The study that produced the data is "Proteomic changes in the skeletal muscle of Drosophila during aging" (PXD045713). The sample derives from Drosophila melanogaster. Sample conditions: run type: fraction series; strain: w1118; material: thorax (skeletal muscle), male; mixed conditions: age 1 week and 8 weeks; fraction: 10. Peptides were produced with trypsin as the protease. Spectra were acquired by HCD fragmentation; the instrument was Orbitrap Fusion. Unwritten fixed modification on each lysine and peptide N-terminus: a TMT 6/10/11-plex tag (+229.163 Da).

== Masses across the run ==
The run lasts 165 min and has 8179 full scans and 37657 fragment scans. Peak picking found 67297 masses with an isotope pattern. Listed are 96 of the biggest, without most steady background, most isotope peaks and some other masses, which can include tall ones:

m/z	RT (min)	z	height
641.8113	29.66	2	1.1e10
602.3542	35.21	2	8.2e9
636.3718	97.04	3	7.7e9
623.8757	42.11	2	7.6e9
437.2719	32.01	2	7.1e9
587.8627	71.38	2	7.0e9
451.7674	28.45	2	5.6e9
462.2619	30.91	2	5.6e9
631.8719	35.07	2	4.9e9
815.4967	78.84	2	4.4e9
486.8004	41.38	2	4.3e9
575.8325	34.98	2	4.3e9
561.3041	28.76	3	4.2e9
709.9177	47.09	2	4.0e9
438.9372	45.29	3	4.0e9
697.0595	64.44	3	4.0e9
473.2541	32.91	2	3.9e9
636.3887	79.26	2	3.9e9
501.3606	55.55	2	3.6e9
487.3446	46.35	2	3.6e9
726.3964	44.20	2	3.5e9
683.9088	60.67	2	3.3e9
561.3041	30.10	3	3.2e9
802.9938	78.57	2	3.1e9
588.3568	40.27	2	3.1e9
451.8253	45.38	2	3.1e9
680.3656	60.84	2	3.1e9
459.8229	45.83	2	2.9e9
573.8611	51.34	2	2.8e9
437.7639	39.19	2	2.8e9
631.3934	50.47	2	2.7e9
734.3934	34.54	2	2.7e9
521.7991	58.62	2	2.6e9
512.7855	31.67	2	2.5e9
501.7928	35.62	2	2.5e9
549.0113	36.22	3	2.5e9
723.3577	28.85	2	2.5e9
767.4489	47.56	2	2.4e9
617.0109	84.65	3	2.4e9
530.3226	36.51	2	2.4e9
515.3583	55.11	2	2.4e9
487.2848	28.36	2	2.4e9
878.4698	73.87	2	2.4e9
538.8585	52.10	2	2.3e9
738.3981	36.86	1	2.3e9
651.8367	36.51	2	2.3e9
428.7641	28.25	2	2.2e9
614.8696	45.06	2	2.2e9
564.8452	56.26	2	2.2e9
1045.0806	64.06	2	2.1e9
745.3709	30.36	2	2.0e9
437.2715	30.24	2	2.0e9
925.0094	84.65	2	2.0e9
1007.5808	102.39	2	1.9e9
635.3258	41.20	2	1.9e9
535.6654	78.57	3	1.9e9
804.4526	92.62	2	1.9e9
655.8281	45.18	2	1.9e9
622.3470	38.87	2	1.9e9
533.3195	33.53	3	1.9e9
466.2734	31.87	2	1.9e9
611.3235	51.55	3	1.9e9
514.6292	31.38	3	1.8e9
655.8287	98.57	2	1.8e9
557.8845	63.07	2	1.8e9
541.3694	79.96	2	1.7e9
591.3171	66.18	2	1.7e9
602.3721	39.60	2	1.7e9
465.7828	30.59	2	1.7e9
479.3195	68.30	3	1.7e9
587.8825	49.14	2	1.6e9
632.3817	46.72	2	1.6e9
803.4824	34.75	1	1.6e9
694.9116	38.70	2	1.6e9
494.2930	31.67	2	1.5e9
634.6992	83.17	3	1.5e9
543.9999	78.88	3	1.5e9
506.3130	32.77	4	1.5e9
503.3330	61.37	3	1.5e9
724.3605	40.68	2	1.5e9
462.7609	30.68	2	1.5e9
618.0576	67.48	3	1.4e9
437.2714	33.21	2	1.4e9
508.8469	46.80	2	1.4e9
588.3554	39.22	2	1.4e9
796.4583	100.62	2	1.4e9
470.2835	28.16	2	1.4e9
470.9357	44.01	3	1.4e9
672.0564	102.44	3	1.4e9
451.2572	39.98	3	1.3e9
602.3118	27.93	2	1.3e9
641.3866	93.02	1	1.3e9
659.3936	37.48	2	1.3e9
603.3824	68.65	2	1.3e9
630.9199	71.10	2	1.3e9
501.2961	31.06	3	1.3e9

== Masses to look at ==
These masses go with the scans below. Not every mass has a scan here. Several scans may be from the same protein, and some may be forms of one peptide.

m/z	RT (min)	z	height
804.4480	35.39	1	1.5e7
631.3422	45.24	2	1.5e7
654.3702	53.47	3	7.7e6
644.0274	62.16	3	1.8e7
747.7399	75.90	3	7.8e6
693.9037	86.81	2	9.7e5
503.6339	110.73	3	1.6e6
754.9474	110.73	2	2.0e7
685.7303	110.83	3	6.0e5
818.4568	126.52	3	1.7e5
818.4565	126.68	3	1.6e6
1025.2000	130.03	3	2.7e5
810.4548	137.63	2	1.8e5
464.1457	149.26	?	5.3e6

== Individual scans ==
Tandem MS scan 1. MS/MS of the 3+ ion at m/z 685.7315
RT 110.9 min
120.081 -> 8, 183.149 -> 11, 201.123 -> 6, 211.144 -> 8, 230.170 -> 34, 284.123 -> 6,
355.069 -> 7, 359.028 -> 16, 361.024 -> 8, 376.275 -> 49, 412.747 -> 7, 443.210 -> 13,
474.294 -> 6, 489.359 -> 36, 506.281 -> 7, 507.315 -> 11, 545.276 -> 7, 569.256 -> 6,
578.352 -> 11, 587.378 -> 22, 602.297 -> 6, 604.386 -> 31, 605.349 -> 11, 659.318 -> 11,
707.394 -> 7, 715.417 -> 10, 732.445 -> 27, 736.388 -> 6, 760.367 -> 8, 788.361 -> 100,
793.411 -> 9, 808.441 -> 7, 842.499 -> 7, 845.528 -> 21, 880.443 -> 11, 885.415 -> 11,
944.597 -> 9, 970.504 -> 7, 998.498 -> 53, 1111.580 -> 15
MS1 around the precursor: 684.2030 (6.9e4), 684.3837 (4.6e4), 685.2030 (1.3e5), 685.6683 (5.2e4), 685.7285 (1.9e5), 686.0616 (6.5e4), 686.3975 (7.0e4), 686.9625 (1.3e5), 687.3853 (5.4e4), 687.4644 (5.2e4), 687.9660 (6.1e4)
What each peak is: 376.275 is y1 +K; 489.359 is y2 +L; 604.386 is y3 +D; 732.445 is y4 +Q; 845.528 is y5 +L; 944.597 is y6 +V; 545.276 is b3 +DAE; 602.297 is b4 +G; 659.318 is b5 +G; 788.361 is b6 +E; 885.415 is b7 +P; 998.498 is b8 +I; 1111.580 is b9 +I; 715.417 is y4-NH3; 760.367 is a6; 970.504 is a8; 183.149 is internal-PI-CO; 211.144 is internal-PI; 284.123 is internal-GEP; 230.170 is whole tag
Match: DAEGGEPIIVLQDLK
ID confidence: very strong, 99%
Protein: GH22833p (Dmel\CG5644, Q9VSS3)

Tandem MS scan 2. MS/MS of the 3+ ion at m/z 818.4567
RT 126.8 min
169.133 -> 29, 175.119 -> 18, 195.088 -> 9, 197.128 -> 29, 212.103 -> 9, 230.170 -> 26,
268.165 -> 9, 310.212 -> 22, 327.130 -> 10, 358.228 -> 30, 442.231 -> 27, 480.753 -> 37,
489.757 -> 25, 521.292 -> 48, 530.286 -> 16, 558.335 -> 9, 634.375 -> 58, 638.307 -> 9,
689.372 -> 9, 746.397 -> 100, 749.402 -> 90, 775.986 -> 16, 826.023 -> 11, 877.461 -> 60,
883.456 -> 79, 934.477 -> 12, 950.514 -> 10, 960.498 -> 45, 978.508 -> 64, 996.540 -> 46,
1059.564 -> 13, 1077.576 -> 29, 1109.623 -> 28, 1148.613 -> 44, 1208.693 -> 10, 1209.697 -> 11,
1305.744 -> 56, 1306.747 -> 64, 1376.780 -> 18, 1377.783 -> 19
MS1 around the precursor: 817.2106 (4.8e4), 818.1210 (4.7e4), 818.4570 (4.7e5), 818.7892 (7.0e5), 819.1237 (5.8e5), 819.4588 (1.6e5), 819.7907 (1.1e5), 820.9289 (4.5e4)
What each peak is: 175.119 is y1 +R; 558.335 is y5; 689.372 is y6 +M; 746.397 is y7 +G; 883.456 is y8 +H; 442.231 is y8²⁺; 996.540 is y9 +L; 1109.623 is y10 +L; 1208.693 is y11 +V; 1305.744 is y12 +P; 1376.780 is y13 +A; 358.228 is b1 +Q; 521.292 is b2 +Y; 634.375 is b3 +L; 749.402 is b4 +D; 877.461 is b5 +Q; 978.508 is b6 +T; 1077.576 is b7 +V; 1148.613 is b8 +A; 960.498 is b6-H2O; 1059.564 is b7-H2O; 950.514 is a6; 169.133 is internal-PV-CO; 195.088 is internal-HG; 197.128 is internal-PV; 268.165 is internal-VAP; 310.212 is internal-PVL; 230.170 is whole tag; 1209.697 is y11 isotope; 1306.747 is y12 isotope; 1377.783 is y13 isotope
Match: QYLDQTVAPVLLHGMQALAR
ID confidence: very strong, 99%
Protein: Protein dpy-30 homolog (Dpy-30L1, Q9VKQ9)

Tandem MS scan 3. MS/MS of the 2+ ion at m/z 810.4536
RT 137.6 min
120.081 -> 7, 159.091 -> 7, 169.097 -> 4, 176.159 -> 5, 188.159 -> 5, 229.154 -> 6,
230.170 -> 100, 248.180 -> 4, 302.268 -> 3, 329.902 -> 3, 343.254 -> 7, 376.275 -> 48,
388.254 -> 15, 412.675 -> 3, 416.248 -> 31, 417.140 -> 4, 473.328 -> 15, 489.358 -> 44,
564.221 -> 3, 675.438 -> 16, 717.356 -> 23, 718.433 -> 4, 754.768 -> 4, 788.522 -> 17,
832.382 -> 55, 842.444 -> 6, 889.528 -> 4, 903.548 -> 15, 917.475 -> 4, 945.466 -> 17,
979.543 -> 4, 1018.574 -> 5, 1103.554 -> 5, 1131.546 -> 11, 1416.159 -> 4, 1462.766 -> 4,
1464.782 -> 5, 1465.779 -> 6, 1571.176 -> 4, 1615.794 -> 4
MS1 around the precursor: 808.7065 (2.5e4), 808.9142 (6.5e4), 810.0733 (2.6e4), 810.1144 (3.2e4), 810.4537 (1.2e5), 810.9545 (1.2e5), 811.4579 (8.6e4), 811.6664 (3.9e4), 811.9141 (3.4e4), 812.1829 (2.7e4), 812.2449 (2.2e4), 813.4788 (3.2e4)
What each peak is: 376.275 is y1 +K; 489.358 is y2 +L; 675.438 is y3 +W; 788.522 is y4 +L; 903.548 is y5 +D; 1018.574 is y6 +D; 416.248 is b1 +W; 717.356 is b3 +WD; 832.382 is b4 +D; 945.466 is b5 +L; 1131.546 is b6 +W; 388.254 is a1; 917.475 is a5; 1103.554 is a6; 417.140 is internal-WDD; 159.091 is W immonium; 230.170 is whole tag
Match: WWDDLWLK
ID confidence: very strong, 99%
Protein: AT30002p (sda, Q9VBA3)

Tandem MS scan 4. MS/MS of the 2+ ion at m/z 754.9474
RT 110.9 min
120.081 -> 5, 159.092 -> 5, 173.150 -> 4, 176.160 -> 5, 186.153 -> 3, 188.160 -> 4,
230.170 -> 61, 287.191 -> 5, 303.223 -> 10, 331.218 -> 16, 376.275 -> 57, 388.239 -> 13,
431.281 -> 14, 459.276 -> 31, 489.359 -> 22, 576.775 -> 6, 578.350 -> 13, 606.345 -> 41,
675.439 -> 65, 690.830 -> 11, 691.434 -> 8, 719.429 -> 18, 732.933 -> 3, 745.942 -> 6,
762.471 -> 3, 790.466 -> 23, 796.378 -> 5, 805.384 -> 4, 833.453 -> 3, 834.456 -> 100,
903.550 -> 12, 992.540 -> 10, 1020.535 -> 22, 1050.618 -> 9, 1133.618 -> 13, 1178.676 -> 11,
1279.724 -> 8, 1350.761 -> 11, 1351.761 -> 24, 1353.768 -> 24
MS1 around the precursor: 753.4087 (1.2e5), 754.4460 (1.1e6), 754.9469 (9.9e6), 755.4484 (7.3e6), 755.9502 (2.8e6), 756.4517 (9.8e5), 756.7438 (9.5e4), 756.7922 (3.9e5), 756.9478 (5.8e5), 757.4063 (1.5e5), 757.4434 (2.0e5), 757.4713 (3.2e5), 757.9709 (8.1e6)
What each peak is: 376.275 is y1 +K; 489.359 is y2 +I; 675.439 is y3 +W; 790.466 is y4 +D; 903.550 is y5 +I; 1050.618 is y6 +F; 1178.676 is y8 +GA; 331.218 is b1 +T; 388.239 is b2 +G; 459.276 is b3 +A; 606.345 is b4 +F; 719.429 is b5 +I; 834.456 is b6 +D; 1020.535 is b7 +W; 1133.618 is b8 +I; 303.223 is a1; 431.281 is a3; 578.350 is a4; 691.434 is a5; 992.540 is a7; 745.942 is p-H2O²⁺; 120.081 is F immonium; 159.092 is W immonium; 230.170 is whole tag
Match: TGAFIDWIK
ID confidence: very strong, 99%
Protein: Spaetzle-processing enzyme (SPE, Q9VCJ8)

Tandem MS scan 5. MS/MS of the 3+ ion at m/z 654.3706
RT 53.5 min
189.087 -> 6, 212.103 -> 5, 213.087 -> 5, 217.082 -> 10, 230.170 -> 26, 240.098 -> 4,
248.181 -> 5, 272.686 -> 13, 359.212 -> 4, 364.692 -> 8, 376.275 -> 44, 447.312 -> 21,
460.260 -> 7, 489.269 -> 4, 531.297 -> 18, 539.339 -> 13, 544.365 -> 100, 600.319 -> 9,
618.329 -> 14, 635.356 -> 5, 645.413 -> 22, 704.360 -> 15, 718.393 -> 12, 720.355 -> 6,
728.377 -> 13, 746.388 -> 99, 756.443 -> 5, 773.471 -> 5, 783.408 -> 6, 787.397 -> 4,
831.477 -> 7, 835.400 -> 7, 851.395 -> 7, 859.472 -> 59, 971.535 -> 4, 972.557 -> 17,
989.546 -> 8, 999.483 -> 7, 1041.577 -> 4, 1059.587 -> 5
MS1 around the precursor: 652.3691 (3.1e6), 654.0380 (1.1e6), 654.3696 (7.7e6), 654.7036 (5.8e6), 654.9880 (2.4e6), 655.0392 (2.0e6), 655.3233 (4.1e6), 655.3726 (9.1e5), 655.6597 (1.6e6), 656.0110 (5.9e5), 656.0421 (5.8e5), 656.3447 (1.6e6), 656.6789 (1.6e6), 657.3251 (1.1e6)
What each peak is: 376.275 is y1 +K; 447.312 is y2 +A; 544.365 is y3 +P; 272.686 is y3²⁺; 645.413 is y4 +T; 773.471 is y5 +Q; 989.546 is y7 +SE; 359.212 is b1 +E; 460.260 is b2 +T; 531.297 is b3 +A; 618.329 is b4 +S; 746.388 is b5 +Q; 859.472 is b6 +I; 972.557 is b7 +I; 1059.587 is b8 +S; 756.443 is y5-NH3; 971.535 is y7-H2O; 600.319 is b4-H2O; 728.377 is b5-H2O; 1041.577 is b8-H2O; 718.393 is a5; 831.477 is a6; 189.087 is internal-SE-CO; 217.082 is internal-SE; 230.170 is whole tag
Match: ETASQIISEQTPAK
ID confidence: very strong, 99%
Protein: Replication factor C subunit 3 (RfC38, Q7KLW6)

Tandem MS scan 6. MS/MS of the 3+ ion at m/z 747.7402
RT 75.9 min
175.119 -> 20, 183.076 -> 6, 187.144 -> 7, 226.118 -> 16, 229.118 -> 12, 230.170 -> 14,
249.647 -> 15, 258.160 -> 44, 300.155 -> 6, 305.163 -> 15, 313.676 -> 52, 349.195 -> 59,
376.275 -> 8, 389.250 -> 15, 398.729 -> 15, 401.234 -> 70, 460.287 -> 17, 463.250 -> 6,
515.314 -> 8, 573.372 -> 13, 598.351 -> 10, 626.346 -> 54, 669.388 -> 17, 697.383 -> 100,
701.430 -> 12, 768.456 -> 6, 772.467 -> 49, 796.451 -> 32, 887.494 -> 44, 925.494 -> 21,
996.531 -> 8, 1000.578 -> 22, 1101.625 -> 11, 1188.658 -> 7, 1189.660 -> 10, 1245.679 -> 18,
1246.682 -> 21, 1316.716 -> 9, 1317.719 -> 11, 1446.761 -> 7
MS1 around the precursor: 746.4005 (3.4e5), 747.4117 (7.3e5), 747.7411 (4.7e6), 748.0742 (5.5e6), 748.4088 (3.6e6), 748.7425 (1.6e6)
What each peak is: 175.119 is y1 +R; 389.250 is y3 +TL; 460.287 is y4 +A; 573.372 is y5 +I; 701.430 is y6 +Q; 772.467 is y7 +A; 887.494 is y8 +D; 1000.578 is y9 +L; 1101.625 is y10 +T; 1188.658 is y11 +S; 1245.679 is y12 +G; 1316.716 is y13 +A; 401.234 is b2 +GN; 626.346 is b4 +PQ; 697.383 is b5 +A; 796.451 is b6 +V; 925.494 is b7 +E; 996.531 is b8 +A; 598.351 is a4; 669.388 is a5; 768.456 is a6; 226.118 is internal-PQ; 229.118 is internal-VE; 300.155 is internal-AVE; 230.170 is whole tag; 1189.660 is y11 isotope; 1246.682 is y12 isotope; 1317.719 is y13 isotope
Match: GNPQAVEAGSTLDAQIATLR
ID confidence: very strong, 99%
Protein: Uncharacterized protein, isoform I (CG31038, A0ACA5YM07)

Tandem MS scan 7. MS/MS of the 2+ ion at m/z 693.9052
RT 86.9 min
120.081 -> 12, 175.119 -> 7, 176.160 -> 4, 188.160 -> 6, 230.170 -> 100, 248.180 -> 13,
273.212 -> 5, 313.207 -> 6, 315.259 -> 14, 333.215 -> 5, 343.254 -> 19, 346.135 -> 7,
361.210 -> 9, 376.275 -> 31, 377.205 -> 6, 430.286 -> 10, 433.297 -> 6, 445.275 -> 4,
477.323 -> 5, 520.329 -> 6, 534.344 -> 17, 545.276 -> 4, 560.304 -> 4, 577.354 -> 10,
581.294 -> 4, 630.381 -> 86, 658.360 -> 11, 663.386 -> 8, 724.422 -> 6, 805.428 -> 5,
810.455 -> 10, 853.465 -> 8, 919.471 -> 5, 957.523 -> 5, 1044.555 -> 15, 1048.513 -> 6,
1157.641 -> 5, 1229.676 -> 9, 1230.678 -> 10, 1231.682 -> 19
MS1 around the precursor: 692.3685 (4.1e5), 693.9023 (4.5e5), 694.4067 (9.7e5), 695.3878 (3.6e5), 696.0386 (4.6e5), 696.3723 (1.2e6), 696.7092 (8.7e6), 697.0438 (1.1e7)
What each peak is: 376.275 is y1 +K; 477.323 is y2 +T; 534.344 is y3 +G; 663.386 is y4 +E; 810.455 is y5 +F; 957.523 is y6 +F; 1044.555 is y7 +S; 343.254 is b1 +I; 430.286 is b2 +S; 577.354 is b3 +F; 724.422 is b4 +F; 853.465 is b5 +E; 315.259 is a1; 120.081 is F immonium; 230.170 is whole tag
Match: ISFFEGTK
ID confidence: very strong, 99%
Protein: Isoform J of E3 ubiquitin-protein ligase lubel (LUBEL, Q8IPJ3-5) (or a close relative)

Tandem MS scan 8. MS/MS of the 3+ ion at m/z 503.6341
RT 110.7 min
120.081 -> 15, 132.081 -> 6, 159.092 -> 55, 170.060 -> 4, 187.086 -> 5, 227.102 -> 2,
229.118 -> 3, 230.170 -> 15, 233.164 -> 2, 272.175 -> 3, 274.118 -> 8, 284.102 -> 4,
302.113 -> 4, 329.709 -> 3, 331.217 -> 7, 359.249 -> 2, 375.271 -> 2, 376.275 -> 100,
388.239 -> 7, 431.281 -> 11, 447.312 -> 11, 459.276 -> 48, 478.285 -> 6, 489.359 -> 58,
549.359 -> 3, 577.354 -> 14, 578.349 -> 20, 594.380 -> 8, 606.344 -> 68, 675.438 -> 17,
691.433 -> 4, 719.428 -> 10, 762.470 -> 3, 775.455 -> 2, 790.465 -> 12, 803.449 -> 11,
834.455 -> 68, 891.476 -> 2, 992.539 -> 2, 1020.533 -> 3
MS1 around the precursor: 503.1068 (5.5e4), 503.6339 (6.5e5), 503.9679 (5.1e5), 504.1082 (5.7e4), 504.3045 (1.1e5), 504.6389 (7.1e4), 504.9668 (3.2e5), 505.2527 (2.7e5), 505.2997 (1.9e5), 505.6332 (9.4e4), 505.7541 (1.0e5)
The same neutral mass as scan 4, at another charge and at about the same time. The peaks in common include scan 4's b4, b5, b6, b7, y1, y2, y3 and y4.
What each peak is: 376.275 is y1 +K; 489.359 is y2 +I; 675.438 is y3 +W; 790.465 is y4 +D; 331.217 is b1 +T; 388.239 is b2 +G; 459.276 is b3 +A; 606.344 is b4 +F; 719.428 is b5 +I; 834.455 is b6 +D; 1020.533 is b7 +W; 359.249 is y1-NH3; 329.709 is y3-NH3²⁺; 431.281 is a3; 578.349 is a4; 691.433 is a5; 992.539 is a7; 229.118 is internal-ID; 274.118 is internal-DW-CO; 302.113 is internal-DW; 120.081 is F immonium; 159.092 is W immonium; 230.170 is whole tag
Match: TGAFIDWIK
ID confidence: very strong, 99%
Protein: Spaetzle-processing enzyme (SPE, Q9VCJ8)

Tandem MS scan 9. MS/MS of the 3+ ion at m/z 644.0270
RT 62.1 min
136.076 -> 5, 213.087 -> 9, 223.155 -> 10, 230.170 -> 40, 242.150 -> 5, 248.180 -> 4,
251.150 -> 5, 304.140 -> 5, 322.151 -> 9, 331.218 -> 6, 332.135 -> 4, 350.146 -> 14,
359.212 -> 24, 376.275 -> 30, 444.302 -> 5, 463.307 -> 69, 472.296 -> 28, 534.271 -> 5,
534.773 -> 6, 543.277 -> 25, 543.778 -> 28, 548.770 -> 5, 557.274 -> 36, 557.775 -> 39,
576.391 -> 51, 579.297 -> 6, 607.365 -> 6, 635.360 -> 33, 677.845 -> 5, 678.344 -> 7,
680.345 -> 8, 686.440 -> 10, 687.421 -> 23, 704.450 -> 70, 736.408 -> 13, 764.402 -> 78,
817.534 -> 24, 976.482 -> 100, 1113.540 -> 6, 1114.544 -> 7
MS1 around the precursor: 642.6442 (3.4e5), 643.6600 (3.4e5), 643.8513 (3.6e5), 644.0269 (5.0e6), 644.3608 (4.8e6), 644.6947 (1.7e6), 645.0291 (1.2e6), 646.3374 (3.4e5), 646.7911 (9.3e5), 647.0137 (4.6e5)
What each peak is: 376.275 is y1 +K; 463.307 is y2 +S; 576.391 is y3 +I; 704.450 is y4 +Q; 817.534 is y5 +I; 359.212 is b1 +E; 472.296 is b2 +L; 635.360 is b3 +Y; 764.402 is b4 +E; 976.482 is b6 +PD; 1113.540 is b7 +H; 557.274 is b7²⁺; 677.845 is b9²⁺ +IQ; 223.155 is y2-H2O²⁺; 686.440 is y4-H2O; 687.421 is y4-NH3; 331.218 is a1; 444.302 is a2; 607.365 is a3; 736.408 is a4; 213.087 is internal-PD; 242.150 is internal-IQ; 251.150 is internal-HI; 350.146 is internal-PDH; 136.076 is Y immonium; 230.170 is whole tag; 557.775 is b7²⁺ isotope; 678.344 is b9²⁺ isotope; 1114.544 is b7 isotope
Match: ELYEPDHIQISK
ID confidence: very strong, 99%
Protein: GH11385p (Irc, Q9VEP8)

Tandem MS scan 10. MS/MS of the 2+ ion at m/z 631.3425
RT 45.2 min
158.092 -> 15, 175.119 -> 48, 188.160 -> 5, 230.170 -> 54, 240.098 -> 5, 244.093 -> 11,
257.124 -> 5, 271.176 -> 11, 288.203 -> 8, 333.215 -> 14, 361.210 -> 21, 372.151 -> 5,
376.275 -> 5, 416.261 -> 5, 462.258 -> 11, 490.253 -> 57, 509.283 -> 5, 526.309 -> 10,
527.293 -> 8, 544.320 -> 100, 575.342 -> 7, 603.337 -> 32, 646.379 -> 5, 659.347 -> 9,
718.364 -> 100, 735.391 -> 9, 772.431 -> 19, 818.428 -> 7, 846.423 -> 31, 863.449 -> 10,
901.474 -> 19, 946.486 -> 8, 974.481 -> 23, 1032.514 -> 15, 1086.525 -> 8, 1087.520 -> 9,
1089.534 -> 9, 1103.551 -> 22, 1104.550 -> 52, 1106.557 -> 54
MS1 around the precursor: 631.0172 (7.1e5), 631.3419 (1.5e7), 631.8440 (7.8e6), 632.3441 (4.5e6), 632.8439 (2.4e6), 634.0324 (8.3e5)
What each peak is: 175.119 is y1 +R; 288.203 is y2 +L; 416.261 is y3 +Q; 544.320 is y4 +Q; 659.347 is y5 +D; 772.431 is y6 +I; 901.474 is y7 +E; 361.210 is b1 +M; 490.253 is b2 +E; 603.337 is b3 +I; 718.364 is b4 +D; 846.423 is b5 +Q; 974.481 is b6 +Q; 158.092 is y1-NH3; 271.176 is y2-NH3; 526.309 is y4-H2O; 527.293 is y4-NH3; 333.215 is a1; 462.258 is a2; 575.342 is a3; 818.428 is a5; 946.486 is a6; 244.093 is internal-DQ; 257.124 is internal-QQ; 372.151 is internal-DQQ; 230.170 is whole tag
Match: MEIDQQLR
ID confidence: very strong, 99%
Protein: Fragile X messenger ribonucleoprotein 1 homolog (Fmr1, Q9NFU0)

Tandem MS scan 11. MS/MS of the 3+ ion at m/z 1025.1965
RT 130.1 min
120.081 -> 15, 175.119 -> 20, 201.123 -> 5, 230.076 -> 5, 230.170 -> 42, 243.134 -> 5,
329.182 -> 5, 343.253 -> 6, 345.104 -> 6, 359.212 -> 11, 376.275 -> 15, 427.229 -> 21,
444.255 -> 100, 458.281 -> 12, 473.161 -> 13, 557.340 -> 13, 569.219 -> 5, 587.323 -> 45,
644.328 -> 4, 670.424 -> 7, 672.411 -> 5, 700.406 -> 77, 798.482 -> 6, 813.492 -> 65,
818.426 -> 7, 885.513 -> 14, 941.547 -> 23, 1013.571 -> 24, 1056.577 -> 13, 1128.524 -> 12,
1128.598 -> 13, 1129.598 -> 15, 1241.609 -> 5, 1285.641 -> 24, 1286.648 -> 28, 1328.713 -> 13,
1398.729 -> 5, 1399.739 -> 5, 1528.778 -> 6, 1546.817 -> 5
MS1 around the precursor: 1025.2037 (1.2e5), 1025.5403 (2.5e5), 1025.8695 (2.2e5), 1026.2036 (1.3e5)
What each peak is: 175.119 is y1 +R; 444.255 is y4 +PAT; 557.340 is y5 +L; 670.424 is y6 +L; 798.482 is y7 +Q; 885.513 is y8 +S; 1013.571 is y10 +GA; 1128.598 is y11 +D; 1328.713 is y13 +SL; 1399.739 is y14 +A; 1546.817 is y15 +F; 359.212 is b1 +E; 458.281 is b2 +V; 587.323 is b3 +E; 700.406 is b4 +L; 813.492 is b5 +L; 941.547 is b6 +Q; 1056.577 is b7 +D; 1285.641 is b9 +ND; 1398.729 is b10 +I; 427.229 is y4-NH3; 672.411 is a4; 201.123 is internal-SL; 230.076 is internal-DN; 243.134 is internal-EL; 329.182 is internal-SQL; 345.104 is internal-DND; 473.161 is internal-QDND; 120.081 is F immonium; 230.170 is whole tag; 1129.598 is y11 isotope; 1286.648 is b9 isotope
Match: EVELLQDNDIEFASLDGASQLLPATR
ID confidence: very strong, 99%
Protein: Protein bark beetle (bark, M9NDE3)

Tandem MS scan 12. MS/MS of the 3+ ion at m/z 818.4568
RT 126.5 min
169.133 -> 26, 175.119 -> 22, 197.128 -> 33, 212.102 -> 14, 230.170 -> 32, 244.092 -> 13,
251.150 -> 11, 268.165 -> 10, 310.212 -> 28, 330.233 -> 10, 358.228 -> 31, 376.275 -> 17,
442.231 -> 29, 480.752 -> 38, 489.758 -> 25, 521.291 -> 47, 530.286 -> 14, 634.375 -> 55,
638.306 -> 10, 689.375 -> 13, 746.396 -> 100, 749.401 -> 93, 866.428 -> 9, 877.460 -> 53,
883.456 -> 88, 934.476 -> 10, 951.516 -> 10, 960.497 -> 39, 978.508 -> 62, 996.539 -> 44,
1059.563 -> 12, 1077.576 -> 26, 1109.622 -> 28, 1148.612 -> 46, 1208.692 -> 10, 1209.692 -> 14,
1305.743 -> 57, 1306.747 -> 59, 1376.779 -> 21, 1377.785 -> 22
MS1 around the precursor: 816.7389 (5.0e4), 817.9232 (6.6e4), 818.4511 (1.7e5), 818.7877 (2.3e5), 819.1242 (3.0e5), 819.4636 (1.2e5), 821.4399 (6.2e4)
Same precursor as scan 2 and at about the same time. Shared peaks include scan 2's y7, y8, y8²⁺, y9, y10, y11, y12 and y13.
What each peak is: 175.119 is y1 +R; 689.375 is y6; 746.396 is y7 +G; 883.456 is y8 +H; 442.231 is y8²⁺; 996.539 is y9 +L; 1109.622 is y10 +L; 1208.692 is y11 +V; 1305.743 is y12 +P; 1376.779 is y13 +A; 358.228 is b1 +Q; 521.291 is b2 +Y; 634.375 is b3 +L; 749.401 is b4 +D; 877.460 is b5 +Q; 978.508 is b6 +T; 1077.576 is b7 +V; 1148.612 is b8 +A; 866.428 is y8-NH3; 960.497 is b6-H2O; 1059.563 is b7-H2O; 330.233 is a1; 169.133 is internal-PV-CO; 197.128 is internal-PV; 244.092 is internal-DQ; 251.150 is internal-LH; 268.165 is internal-VAP; 310.212 is internal-PVL; 230.170 is whole tag; 1209.692 is y11 isotope; 1306.747 is y12 isotope; 1377.785 is y13 isotope
Match: QYLDQTVAPVLLHGMQALAR
ID confidence: very strong, 99%
Protein: Protein dpy-30 homolog (Dpy-30L1, Q9VKQ9)

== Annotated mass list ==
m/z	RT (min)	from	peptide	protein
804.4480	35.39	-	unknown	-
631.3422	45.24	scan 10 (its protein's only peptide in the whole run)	MEIDQQLR	Fmr1 (rests on one peptide)
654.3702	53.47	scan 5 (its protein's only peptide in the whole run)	ETASQIISEQTPAK	RfC38 (rests on one peptide)
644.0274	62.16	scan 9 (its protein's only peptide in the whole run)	ELYEPDHIQISK	Irc (rests on one peptide)
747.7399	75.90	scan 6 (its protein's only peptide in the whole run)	GNPQAVEAGSTLDAQIATLR	Uncharacterized protein, isoform I (A0ACA5YM07) (rests on one peptide)
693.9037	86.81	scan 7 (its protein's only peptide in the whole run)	ISFFEGTK	LUBEL (or a close relative) (rests on one peptide)
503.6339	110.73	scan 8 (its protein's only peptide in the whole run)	TGAFIDWIK	SPE (rests on one peptide)
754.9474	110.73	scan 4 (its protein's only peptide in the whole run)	TGAFIDWIK	SPE (rests on one peptide)
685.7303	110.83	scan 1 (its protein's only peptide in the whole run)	DAEGGEPIIVLQDLK	GH22833p (Q9VSS3) (rests on one peptide)
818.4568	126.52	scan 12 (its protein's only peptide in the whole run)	QYLDQTVAPVLLHGMQALAR	Dpy-30L1 (rests on one peptide)
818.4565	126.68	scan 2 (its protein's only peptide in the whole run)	QYLDQTVAPVLLHGMQALAR	Dpy-30L1 (rests on one peptide)
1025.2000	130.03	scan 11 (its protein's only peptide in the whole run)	EVELLQDNDIEFASLDGASQLLPATR	bark (rests on one peptide)
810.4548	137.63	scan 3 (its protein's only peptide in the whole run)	WWDDLWLK	sda (rests on one peptide)
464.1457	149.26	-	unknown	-